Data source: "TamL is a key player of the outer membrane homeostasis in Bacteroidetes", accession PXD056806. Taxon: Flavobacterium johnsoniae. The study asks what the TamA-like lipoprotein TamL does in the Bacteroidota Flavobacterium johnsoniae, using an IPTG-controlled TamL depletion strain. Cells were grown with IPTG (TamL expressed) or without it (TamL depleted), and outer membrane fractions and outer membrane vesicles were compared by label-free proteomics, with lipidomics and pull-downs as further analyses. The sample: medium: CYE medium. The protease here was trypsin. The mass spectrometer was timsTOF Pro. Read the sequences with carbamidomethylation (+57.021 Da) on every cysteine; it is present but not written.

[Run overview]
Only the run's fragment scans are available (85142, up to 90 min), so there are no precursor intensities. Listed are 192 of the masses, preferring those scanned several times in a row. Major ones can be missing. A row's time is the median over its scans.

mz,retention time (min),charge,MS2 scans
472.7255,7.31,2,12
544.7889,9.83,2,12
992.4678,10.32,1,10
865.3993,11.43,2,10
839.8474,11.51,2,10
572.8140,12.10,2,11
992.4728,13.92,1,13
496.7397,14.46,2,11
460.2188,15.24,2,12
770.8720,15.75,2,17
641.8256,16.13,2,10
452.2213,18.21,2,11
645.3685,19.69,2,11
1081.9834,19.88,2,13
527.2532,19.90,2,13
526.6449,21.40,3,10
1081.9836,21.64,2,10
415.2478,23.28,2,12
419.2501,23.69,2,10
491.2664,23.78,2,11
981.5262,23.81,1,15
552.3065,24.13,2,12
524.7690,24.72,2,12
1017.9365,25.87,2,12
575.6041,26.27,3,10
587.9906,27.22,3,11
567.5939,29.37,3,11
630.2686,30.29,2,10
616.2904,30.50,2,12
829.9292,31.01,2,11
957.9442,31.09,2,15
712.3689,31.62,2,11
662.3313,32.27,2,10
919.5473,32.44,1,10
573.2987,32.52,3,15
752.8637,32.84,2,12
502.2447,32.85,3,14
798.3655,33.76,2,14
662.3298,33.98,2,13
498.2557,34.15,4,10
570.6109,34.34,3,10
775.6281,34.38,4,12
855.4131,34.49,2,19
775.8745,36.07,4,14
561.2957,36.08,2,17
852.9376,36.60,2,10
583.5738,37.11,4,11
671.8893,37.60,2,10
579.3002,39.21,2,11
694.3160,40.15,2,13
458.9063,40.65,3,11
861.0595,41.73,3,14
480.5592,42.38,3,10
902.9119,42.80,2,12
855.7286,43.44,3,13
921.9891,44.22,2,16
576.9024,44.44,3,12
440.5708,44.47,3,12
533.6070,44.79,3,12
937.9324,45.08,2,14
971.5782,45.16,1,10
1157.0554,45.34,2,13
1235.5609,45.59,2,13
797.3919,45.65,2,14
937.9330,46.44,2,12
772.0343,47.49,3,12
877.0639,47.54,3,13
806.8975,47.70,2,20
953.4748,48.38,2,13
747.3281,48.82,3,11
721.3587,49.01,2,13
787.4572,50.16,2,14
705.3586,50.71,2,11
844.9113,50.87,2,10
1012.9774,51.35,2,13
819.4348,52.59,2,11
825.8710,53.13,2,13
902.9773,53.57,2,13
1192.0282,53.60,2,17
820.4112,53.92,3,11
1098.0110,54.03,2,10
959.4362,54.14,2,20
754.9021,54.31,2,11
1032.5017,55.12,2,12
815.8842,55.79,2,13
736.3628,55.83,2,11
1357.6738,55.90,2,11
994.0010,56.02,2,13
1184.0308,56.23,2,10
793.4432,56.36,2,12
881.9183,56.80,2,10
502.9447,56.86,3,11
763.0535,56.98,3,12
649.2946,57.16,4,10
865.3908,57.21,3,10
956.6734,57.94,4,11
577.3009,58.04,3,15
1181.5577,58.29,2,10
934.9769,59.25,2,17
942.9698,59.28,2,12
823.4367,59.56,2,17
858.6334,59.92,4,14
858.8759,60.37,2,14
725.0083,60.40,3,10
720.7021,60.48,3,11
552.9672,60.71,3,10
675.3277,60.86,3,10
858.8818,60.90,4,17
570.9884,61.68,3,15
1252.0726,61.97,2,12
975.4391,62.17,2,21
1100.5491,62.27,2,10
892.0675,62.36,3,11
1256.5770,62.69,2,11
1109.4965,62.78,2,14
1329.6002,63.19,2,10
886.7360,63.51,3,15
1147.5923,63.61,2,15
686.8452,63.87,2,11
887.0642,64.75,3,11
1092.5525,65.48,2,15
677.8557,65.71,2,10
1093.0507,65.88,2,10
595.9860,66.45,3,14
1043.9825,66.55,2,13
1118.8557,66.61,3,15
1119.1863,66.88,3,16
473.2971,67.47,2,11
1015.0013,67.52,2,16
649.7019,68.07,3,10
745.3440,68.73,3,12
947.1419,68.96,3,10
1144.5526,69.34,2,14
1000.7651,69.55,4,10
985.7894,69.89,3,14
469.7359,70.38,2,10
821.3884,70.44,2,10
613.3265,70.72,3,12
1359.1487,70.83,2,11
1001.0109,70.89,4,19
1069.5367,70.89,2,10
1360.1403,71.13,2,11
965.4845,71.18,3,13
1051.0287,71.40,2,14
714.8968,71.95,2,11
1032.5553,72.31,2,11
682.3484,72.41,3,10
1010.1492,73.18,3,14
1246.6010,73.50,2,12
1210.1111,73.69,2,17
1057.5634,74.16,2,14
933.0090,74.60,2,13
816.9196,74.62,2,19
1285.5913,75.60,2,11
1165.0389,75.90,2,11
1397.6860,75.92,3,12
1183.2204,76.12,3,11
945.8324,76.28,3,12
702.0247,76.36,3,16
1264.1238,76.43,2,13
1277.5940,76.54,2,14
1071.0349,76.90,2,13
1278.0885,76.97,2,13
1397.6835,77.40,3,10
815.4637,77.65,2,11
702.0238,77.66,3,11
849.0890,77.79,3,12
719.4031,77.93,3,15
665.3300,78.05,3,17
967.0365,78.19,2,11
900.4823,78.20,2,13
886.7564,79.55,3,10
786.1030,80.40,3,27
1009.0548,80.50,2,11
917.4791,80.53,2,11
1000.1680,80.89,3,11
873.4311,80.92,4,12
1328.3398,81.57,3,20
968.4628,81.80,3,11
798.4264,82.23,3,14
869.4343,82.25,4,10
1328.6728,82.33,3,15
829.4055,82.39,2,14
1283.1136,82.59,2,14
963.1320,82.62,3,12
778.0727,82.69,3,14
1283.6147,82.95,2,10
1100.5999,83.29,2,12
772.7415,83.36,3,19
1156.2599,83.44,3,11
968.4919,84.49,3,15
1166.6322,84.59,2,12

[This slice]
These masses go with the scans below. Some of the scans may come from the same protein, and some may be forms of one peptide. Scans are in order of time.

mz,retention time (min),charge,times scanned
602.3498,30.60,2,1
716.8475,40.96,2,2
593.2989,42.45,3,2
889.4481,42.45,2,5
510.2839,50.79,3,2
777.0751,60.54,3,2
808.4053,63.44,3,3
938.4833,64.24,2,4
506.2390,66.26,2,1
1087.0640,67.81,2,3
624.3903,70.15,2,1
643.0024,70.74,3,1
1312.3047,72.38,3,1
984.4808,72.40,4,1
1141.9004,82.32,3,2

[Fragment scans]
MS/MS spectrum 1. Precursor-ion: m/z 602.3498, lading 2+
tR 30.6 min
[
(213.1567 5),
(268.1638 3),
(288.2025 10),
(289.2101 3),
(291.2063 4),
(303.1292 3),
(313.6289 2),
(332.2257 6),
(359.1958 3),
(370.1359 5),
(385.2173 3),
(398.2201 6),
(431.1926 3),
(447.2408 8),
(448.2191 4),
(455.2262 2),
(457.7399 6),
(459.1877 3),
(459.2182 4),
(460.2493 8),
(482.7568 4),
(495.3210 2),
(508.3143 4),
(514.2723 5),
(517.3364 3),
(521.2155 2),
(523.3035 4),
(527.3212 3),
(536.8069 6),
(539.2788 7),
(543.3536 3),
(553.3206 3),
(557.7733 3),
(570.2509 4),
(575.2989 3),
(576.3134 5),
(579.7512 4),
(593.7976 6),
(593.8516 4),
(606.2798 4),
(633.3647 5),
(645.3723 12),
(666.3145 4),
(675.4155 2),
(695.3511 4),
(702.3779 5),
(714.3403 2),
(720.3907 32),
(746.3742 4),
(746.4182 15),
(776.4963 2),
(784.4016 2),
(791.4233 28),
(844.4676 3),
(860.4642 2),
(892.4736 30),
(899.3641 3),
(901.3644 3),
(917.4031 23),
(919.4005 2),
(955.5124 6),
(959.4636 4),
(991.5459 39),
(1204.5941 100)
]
Best candidate: IVVTASGGTGTIK
Reliability: 90%
Other possibilities: -
Protein: SprB (sprB, A1E5U5)
Peak identities:
633.3647	y7
720.3907	y8
791.4233	y9
892.4736	y10
991.5459	y11
213.1567	b2
702.3779	y8-H2O
536.8069	y12-H2O^2
303.1292	internal SGGT
359.1958	internal VTAS

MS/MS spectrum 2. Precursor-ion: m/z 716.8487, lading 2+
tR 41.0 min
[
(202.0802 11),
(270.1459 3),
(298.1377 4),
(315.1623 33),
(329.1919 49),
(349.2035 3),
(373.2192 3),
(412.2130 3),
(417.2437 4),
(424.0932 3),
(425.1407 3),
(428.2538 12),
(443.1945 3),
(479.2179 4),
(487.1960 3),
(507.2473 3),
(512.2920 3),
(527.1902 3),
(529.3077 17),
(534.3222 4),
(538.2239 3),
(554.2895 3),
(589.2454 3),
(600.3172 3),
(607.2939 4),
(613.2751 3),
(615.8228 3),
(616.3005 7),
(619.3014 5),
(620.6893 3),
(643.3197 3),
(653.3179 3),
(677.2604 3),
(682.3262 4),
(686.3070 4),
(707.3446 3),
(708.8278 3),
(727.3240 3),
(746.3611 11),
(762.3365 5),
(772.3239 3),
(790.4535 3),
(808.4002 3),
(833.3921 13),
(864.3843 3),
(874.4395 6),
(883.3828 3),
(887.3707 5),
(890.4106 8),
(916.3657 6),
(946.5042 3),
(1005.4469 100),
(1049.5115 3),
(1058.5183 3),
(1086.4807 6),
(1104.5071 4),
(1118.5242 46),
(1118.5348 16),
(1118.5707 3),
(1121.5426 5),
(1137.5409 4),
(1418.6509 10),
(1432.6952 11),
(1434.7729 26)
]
Best candidate: SNILN(+0.98)GSGCSIPGR
Reliability: 99%
Other possibilities: -
Protein: SprB (sprB, A1E5U5)
Peak identities:
329.1919	y3
529.3077	y5
746.3611	y7
833.3921	y8
890.4106	y9
1005.4469	y10
1118.5242	y11
616.3005	y12^2
202.0802	b2
315.1623	b3
428.2538	b4
1104.5071	b11
512.2920	y5-NH3
607.2939	y12-H2O^2
298.1377	b3-NH3
727.3240	b8-NH3
887.3707	b9-NH3
1086.4807	b11-H2O

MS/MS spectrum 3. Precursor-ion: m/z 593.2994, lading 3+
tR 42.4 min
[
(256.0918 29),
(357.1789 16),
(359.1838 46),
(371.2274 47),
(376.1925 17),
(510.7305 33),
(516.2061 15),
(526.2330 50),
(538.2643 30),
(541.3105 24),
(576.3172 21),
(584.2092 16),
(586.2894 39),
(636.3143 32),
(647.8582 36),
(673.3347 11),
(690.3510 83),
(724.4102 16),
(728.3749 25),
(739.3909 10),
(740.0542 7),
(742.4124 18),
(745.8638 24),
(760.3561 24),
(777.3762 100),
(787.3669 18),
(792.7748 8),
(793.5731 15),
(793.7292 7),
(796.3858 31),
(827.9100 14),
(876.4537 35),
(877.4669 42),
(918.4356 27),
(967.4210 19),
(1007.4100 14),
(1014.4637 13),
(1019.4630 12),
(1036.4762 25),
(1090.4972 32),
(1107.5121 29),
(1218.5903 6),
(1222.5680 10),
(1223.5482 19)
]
Best candidate: AVVTVSNACVSNSISNR
Reliability: 99%
Other possibilities: -
Protein: SprB (sprB, A1E5U5)
Peak identities:
376.1925	y3
576.3172	y5
690.3510	y6
777.3762	y7
876.4537	y8
1036.4762	y9
1107.5121	y10
371.2274	b4
742.4124	b8
673.3347	y6-NH3
760.3561	y7-NH3
1019.4630	y9-NH3
1090.4972	y10-NH3
745.8638	y14-H2O^2
724.4102	b8-H2O

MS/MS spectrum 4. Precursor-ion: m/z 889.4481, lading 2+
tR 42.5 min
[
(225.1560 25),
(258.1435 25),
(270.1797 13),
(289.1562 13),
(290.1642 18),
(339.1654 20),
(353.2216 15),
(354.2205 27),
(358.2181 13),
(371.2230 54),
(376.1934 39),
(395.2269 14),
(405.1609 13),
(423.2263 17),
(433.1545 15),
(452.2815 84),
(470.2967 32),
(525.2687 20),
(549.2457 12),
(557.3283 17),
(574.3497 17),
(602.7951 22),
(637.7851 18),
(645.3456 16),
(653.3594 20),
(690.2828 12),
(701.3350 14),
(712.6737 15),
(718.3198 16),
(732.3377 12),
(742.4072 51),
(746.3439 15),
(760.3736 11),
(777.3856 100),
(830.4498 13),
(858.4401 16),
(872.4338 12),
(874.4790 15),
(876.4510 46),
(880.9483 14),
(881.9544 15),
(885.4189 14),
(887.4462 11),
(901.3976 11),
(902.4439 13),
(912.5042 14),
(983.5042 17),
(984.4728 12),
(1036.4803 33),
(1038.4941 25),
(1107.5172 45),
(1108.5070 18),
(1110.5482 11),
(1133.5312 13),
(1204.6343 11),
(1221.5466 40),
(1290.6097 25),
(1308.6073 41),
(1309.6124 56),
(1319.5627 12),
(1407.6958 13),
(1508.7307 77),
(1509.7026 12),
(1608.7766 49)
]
The same neutral mass as scan 3, in a different charge state and at about the same time. The peaks in common include scan 3's b4, b8, y3, y7, y8, y9 and y10.
Best candidate: AVVTVSNACVSNSISNR
Reliability: 99%
Other possibilities: -
Protein: SprB (sprB, A1E5U5)
Peak identities:
289.1562	y2
376.1934	y3
777.3856	y7
876.4510	y8
1036.4803	y9
1107.5172	y10
1221.5466	y11
1308.6073	y12
1508.7307	y14
270.1797	b3
371.2230	b4
470.2967	b5
557.3283	b6
742.4072	b8
902.4439	b9
858.4401	y8-H2O
746.3439	y14-NH3^2
353.2216	b4-H2O
452.2815	b5-H2O
653.3594	b7-H2O
885.4189	b9-NH3
983.5042	b10-H2O
984.4728	b10-NH3
1309.6124	y12 M+1

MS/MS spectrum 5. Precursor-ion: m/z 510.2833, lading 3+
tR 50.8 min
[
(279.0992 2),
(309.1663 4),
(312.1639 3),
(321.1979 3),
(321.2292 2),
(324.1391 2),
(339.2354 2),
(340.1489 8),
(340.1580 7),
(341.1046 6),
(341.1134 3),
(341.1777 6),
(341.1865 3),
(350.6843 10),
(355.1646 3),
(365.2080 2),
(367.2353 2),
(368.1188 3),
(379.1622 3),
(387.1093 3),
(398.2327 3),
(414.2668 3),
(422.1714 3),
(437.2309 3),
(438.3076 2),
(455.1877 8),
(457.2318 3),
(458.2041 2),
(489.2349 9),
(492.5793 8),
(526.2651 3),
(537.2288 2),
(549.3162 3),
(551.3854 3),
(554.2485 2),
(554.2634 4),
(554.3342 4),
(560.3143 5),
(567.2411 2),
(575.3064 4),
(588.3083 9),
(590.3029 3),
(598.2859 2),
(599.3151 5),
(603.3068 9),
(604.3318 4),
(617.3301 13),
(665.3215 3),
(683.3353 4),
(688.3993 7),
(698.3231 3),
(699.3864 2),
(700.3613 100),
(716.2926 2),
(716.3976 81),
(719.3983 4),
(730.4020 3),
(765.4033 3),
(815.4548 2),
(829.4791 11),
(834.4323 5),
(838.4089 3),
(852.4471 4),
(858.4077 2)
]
Best candidate: KPIYDVIPNQDVK
Reliability: 90%
Other possibilities: -
Protein: SprB (sprB, A1E5U5)
Peak identities:
603.3068	y5
700.3613	y6
350.6843	y6^2
339.2354	b3
617.3301	b5
309.1663	b5^2
716.3976	b6
829.4791	b7
683.3353	y6-NH3
321.2292	b3-H2O
599.3151	b5-H2O
688.3993	a6
279.0992	internal YD
340.1580	internal PNQ
455.1877	internal PNQD
489.2349	internal PIYD

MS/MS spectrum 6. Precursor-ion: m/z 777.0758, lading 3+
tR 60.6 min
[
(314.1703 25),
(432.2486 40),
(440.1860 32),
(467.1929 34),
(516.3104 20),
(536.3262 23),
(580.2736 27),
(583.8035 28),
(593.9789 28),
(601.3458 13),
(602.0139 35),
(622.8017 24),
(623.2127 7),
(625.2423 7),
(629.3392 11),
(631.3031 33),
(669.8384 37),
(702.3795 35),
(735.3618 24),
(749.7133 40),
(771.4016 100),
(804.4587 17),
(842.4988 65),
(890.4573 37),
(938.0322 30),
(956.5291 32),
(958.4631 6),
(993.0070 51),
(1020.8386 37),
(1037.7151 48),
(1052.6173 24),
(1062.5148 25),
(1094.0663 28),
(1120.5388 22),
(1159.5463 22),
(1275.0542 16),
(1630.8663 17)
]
Best candidate: RTGTNVAGCELTLNPVITSPTK
Reliability: 90%
Other possibilities: -
Protein: SprB (sprB, A1E5U5)
Peak identities:
432.2486	y4
842.4988	y8
956.5291	y9
629.3392	b6
1159.5463	b11
580.2736	b11^2
993.0070	b19^2
1052.6173	y10-NH3
735.3618	b14-H2O^2
890.4573	b17-NH3^2
771.4016	precursor-NH3^3

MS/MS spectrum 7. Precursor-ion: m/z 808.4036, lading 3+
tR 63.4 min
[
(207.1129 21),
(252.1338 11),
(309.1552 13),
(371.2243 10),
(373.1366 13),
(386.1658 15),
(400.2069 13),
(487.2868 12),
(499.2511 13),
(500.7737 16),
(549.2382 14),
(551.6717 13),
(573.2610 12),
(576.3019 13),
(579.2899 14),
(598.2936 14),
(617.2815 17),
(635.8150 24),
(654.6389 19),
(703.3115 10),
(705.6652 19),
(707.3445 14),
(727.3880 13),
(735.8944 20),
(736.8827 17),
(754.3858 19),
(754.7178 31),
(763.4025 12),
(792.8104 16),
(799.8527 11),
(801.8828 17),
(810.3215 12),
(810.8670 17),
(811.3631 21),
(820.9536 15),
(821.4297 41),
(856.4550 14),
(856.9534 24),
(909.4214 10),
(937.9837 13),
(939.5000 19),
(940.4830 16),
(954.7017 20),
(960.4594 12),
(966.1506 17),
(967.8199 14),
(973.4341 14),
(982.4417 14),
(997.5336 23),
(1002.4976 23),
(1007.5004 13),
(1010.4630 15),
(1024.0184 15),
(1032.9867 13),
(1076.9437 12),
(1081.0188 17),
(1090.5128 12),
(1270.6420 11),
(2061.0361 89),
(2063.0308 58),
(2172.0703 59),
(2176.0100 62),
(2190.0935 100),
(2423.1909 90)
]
Best candidate: YAQGEYAGIISICPNDGKELPK
Reliability: 90%
Other possibilities: -
Protein: SprB (sprB, A1E5U5)
Peak identities:
997.5336	y9
579.2899	y10^2
1270.6420	y11
635.8150	y11^2
735.8944	y13^2
820.9536	y15^2
856.4550	y16^2
937.9837	y17^2
1002.4976	y18^2
2061.0361	y19
549.2382	b5
1090.5128	b20^2
2172.0703	y20-NH3
960.4594	b18-H2O^2
207.1129	a2
2423.1909	precursor
386.1658	internal AQGE
856.9534	y16^2 M+1

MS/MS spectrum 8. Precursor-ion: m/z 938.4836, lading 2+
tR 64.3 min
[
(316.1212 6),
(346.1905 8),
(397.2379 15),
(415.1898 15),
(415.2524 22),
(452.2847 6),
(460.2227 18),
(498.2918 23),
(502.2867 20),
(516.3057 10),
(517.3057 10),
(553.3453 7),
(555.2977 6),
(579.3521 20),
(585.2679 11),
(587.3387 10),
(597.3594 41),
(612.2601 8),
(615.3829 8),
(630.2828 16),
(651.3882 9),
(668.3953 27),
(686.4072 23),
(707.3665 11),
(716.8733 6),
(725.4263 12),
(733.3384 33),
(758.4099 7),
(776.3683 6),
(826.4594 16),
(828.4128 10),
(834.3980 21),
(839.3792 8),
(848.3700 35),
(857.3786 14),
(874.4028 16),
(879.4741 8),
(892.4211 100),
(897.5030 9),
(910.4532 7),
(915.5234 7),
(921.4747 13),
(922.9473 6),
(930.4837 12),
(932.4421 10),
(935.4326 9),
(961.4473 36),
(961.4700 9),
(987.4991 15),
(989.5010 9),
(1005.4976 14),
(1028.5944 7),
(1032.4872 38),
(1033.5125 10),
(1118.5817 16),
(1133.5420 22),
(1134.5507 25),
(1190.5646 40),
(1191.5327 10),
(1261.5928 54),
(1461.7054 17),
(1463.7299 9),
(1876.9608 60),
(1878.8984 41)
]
Best candidate: ITTVTVAGTAIDCLNNGR
Reliability: 99%
Other possibilities: -
Protein: SprB (sprB, A1E5U5)
Peak identities:
460.2227	y4
733.3384	y6
848.3700	y7
961.4473	y8
1032.4872	y9
1133.5420	y10
1190.5646	y11
1261.5928	y12
1461.7054	y14
415.2524	b4
516.3057	b5
615.3829	b6
686.4072	b7
915.5234	b10
1028.5944	b11
397.2379	b4-H2O
498.2918	b5-H2O
597.3594	b6-H2O
668.3953	b7-H2O
725.4263	b8-H2O
826.4594	b9-H2O
897.5030	b10-H2O
1134.5507	y10 M+1

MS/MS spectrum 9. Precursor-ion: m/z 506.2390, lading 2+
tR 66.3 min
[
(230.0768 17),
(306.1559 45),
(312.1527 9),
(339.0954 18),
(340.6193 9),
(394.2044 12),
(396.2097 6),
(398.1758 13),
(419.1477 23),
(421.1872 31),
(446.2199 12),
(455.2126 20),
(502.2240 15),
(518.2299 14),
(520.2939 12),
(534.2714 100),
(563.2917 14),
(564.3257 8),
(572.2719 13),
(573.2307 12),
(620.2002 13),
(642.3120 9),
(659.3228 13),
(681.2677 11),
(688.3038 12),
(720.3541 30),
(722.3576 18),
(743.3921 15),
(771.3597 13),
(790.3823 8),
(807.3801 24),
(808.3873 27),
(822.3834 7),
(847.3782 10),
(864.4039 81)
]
Best candidate: FGSWLDMR
Reliability: 99%
Other possibilities: -
Protein: SprB (sprB, A1E5U5)
Peak identities:
306.1559	y2
421.1872	y3
534.2714	y4
720.3541	y5
807.3801	y6
864.4039	y7
847.3782	y7-NH3
688.3038	b6-H2O

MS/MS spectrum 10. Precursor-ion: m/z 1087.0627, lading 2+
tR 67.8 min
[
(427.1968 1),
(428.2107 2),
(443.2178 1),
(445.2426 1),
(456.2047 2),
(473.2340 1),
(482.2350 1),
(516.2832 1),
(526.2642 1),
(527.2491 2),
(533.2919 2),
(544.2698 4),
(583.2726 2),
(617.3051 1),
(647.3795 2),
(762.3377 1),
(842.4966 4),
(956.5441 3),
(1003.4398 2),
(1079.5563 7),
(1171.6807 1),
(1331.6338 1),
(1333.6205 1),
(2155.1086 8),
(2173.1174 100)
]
Compared with scan 6, the neutral mass is about 156.09 Da lighter. Recurring here: scan 6's y8 and y9. Moved by the same mass: that scan's b6 to 473.2340 (b5 here), b11 to 1003.4398 (b10 here).
Best candidate: TGTNVAGCELTLNPVITSPTK
Reliability: 90%
Other possibilities: -
Protein: SprB (sprB, A1E5U5)
Peak identities:
533.2919	y5
842.4966	y8
956.5441	y9
473.2340	b5
544.2698	b6
1003.4398	b10
1331.6338	b13
456.2047	b5-NH3
526.2642	b6-H2O
527.2491	b6-NH3
583.2726	b7-H2O
445.2426	a5
2173.1174	precursor

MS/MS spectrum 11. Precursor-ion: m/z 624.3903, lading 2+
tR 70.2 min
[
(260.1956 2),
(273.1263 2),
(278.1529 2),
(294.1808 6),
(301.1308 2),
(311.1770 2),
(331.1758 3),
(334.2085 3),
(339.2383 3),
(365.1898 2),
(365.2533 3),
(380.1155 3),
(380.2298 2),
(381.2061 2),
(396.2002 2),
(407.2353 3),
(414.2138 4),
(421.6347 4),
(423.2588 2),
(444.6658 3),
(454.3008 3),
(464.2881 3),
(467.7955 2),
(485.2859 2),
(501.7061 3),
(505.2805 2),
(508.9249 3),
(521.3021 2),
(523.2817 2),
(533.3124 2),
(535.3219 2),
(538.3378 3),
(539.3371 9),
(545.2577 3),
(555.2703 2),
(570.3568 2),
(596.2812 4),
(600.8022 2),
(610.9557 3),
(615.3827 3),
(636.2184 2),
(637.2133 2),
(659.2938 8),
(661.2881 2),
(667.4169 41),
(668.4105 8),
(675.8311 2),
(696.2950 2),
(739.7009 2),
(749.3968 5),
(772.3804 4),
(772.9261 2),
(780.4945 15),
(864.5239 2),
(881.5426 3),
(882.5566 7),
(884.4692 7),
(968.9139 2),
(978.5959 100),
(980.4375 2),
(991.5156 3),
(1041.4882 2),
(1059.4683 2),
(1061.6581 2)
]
Best candidate: VAVPTIPNPVLK
Reliability: 99%
Other possibilities: -
Protein: SprB (sprB, A1E5U5)
Peak identities:
260.1956	y2
570.3568	y5
667.4169	y6
334.2085	y6^2
780.4945	y7
881.5426	y8
978.5959	y9
539.3371	y10^2
864.5239	y8-NH3
615.3827	precursor-H2O^2
523.2817	internal PTIPN

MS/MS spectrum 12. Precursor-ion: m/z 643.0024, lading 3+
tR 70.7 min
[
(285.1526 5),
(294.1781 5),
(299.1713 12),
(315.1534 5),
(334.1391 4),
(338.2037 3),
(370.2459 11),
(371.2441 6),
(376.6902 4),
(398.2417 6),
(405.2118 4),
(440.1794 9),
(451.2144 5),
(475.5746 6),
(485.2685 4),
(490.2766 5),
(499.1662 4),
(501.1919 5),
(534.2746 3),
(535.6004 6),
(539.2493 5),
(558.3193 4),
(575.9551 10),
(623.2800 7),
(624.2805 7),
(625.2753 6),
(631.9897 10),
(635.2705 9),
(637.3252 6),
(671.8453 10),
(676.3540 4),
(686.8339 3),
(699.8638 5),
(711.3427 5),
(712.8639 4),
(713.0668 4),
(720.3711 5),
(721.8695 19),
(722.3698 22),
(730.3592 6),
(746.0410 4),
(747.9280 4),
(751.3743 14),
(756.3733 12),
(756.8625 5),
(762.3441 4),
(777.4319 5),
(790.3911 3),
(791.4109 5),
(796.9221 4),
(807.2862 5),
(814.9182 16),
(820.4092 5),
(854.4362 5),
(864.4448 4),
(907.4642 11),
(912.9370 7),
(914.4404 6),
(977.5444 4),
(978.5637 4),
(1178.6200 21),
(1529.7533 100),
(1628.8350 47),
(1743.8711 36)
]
Best candidate: LANVSTYSNLLKEDFGR
Reliability: 99%
Other possibilities: -
Protein: SprB (sprB, A1E5U5)
Peak identities:
623.2800	y5
751.3743	y6
977.5444	y8
1178.6200	y10
721.8695	y12^2
1529.7533	y13
1628.8350	y14
814.9182	y14^2
907.4642	y16^2
299.1713	b3
398.2417	b4
485.2685	b5
712.8639	y12-H2O^2
756.3733	y13-H2O^2
756.8625	y13-NH3^2
370.2459	a4
637.3252	precursor-NH3^3
722.3698	y12^2 M+1

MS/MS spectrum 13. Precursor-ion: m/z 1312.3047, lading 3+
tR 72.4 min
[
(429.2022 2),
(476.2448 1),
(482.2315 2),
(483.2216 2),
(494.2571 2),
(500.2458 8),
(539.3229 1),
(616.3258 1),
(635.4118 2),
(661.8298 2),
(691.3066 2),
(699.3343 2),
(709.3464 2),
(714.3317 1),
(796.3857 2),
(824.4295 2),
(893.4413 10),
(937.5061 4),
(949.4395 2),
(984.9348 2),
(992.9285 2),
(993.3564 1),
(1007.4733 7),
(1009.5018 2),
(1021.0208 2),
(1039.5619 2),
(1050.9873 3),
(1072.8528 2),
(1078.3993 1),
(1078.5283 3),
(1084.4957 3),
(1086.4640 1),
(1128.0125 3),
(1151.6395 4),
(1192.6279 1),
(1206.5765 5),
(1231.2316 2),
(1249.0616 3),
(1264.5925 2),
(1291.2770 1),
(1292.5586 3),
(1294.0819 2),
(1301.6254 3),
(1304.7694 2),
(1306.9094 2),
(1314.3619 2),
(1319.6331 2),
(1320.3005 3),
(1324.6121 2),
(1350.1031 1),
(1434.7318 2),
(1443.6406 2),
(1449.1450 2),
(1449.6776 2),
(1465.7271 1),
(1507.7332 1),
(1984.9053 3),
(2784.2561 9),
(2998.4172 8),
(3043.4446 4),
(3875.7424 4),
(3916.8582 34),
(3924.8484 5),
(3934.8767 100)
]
Best candidate: TVNNAPNLLTLSISNQSANSGCSTGNLQANPSGGTSPYK
Reliability: 90%
Other possibilities: -
Protein: SprB (sprB, A1E5U5)
Peak identities:
494.2571	y4
709.3464	y7
796.3857	y8
893.4413	y9
1007.4733	y10
1078.5283	y11
1206.5765	y12
1319.6331	y13
1084.4957	y22^2
1128.0125	y23^2
1249.0616	y25^2
1292.5586	y26^2
2784.2561	y28
1449.1450	y29^2
2998.4172	y30
429.2022	b4
500.2458	b5
824.4295	b8
937.5061	b9
1151.6395	b11
476.2448	y4-H2O
1301.6254	y13-H2O
482.2315	b5-H2O
483.2216	b5-NH3
3934.8767	precursor
539.3229	internal PNLLT

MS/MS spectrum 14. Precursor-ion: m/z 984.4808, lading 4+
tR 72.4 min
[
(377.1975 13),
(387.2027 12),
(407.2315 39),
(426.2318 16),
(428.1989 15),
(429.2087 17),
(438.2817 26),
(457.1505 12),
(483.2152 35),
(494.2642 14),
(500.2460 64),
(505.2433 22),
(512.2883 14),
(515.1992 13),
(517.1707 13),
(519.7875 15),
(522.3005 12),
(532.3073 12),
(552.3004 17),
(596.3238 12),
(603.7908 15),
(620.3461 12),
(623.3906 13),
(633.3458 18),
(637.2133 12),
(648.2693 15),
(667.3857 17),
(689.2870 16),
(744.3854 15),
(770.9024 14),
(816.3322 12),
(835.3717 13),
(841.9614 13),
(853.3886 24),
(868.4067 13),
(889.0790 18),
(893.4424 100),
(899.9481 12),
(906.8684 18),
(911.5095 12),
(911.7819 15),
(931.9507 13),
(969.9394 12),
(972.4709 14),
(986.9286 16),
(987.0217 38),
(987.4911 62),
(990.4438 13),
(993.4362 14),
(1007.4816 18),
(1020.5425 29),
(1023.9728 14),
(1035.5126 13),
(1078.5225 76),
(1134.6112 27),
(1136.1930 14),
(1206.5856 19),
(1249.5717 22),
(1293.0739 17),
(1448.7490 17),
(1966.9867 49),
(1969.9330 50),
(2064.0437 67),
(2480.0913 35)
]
Same neutral mass as scan 13, in a different charge state and at about the same time. Recurring here: scan 13's b4, b5, y4, y9, y10, y11 and y12.
Best candidate: TVNNAPNLLTLSISNQSANSGCSTGNLQANPSGGTSPYK
Reliability: 60%
Other possibilities: -
Protein: SprB (sprB, A1E5U5), if the peptide is right
Peak identities:
407.2315	y3
494.2642	y4
893.4424	y9
1007.4816	y10
1078.5225	y11
1206.5856	y12
603.7908	y12^2
429.2087	b4
500.2460	b5
990.4438	y10-NH3
2480.0913	y25-NH3
483.2152	b5-NH3
1020.5425	b10-H2O
1134.6112	b11-NH3

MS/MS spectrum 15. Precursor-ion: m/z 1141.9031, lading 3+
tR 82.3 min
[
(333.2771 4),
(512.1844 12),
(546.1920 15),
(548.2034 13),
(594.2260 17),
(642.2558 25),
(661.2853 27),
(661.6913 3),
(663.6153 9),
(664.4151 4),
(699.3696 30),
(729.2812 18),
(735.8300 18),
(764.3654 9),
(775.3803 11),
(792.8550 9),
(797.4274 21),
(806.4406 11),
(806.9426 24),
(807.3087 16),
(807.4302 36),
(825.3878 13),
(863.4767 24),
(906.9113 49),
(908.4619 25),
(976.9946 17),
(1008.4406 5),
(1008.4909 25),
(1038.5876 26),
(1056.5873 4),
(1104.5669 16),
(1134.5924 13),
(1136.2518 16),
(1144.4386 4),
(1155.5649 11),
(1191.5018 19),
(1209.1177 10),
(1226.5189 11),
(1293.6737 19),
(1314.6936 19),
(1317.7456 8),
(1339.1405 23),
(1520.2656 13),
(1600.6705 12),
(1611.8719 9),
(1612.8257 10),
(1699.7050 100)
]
Best candidate: DNVGCISYVSNDFEVIPVTPLTVELNTDNAK
Reliability: 90%
Other possibilities: -
Protein: SprB (sprB, A1E5U5)
Peak identities:
775.3803	y7
1104.5669	y10
1314.6936	y12
1611.8719	y15
806.4406	y15^2
546.1920	b5
1008.4406	b9
1600.6705	b14
1699.7050	b15
699.3696	y13-H2O^2
797.4274	y15-H2O^2
642.2558	b6-NH3
729.2812	b7-NH3
1191.5018	b11-H2O

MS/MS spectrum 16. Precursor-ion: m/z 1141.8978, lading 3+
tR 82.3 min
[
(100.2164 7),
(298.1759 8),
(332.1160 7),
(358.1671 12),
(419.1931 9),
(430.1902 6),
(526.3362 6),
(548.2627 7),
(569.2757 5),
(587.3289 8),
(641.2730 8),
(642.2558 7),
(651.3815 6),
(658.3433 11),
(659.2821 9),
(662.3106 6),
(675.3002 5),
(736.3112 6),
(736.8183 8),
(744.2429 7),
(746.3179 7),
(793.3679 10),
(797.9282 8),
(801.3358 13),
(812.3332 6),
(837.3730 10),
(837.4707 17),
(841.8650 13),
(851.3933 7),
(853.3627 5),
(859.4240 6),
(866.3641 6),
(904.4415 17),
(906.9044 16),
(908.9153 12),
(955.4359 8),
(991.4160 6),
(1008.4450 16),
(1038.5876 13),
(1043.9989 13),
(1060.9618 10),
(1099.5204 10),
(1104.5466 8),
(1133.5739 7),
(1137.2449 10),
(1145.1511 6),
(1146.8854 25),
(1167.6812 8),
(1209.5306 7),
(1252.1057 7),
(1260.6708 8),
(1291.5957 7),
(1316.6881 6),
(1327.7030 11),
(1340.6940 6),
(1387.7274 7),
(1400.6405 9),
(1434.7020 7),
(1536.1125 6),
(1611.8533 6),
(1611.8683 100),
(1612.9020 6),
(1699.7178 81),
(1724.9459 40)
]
The same precursor as scan 15 and at about the same time. The peaks in common include that scan's b9, b15, y10 and y15.
Best candidate: DNVGCISYVSNDFEVIPVTPLTVELNTDNAK
Reliability: 90%
Other possibilities: -
Protein: SprB (sprB, A1E5U5)
Peak identities:
548.2627	y5
662.3106	y6
904.4415	y8
1104.5466	y10
1611.8533	y15
1724.9459	y16
659.2821	b6
746.3179	b7
1008.4450	b9
1209.5306	b11
1699.7178	b15
430.1902	y4-NH3
797.9282	y15-NH3^2
641.2730	b6-H2O
642.2558	b6-NH3
991.4160	b9-NH3
298.1759	internal PVT

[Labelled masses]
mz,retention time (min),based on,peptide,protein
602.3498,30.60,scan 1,IVVTASGGTGTIK,sprB
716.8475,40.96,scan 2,SNILN(+0.98)GSGCSIPGR,sprB
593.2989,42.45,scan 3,AVVTVSNACVSNSISNR,sprB
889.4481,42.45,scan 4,AVVTVSNACVSNSISNR,sprB
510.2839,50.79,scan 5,KPIYDVIPNQDVK,sprB
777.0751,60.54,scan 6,RTGTNVAGCELTLNPVITSPTK,sprB
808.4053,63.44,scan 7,YAQGEYAGIISICPNDGKELPK,sprB
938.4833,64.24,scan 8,ITTVTVAGTAIDCLNNGR,sprB
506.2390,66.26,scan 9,FGSWLDMR,sprB
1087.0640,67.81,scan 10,TGTNVAGCELTLNPVITSPTK,sprB
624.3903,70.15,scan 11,VAVPTIPNPVLK,sprB
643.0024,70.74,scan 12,LANVSTYSNLLKEDFGR,sprB
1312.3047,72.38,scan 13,TVNNAPNLLTLSISNQSANSGCSTGNLQANPSGGTSPYK,sprB
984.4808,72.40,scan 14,TVNNAPNLLTLSISNQSANSGCSTGNLQANPSGGTSPYK (uncertain),"sprB, if the peptide is right"
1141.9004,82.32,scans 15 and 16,DNVGCISYVSNDFEVIPVTPLTVELNTDNAK,sprB

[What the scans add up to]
- Scans 1, 2, 3, 4, 5, 6, 7, 8, 9, 10, 11, 12, 13, 15 and 16: 13 peptides of SprB (sprB, A1E5U5). These scans cover residues 67-100, 196-209, 340-395, 678-694, 743-750, 781-793, 973-994, 3788-3805, 5990-6020 and 6115-6127 of its 6497 residues. Scan 14 may belong here too.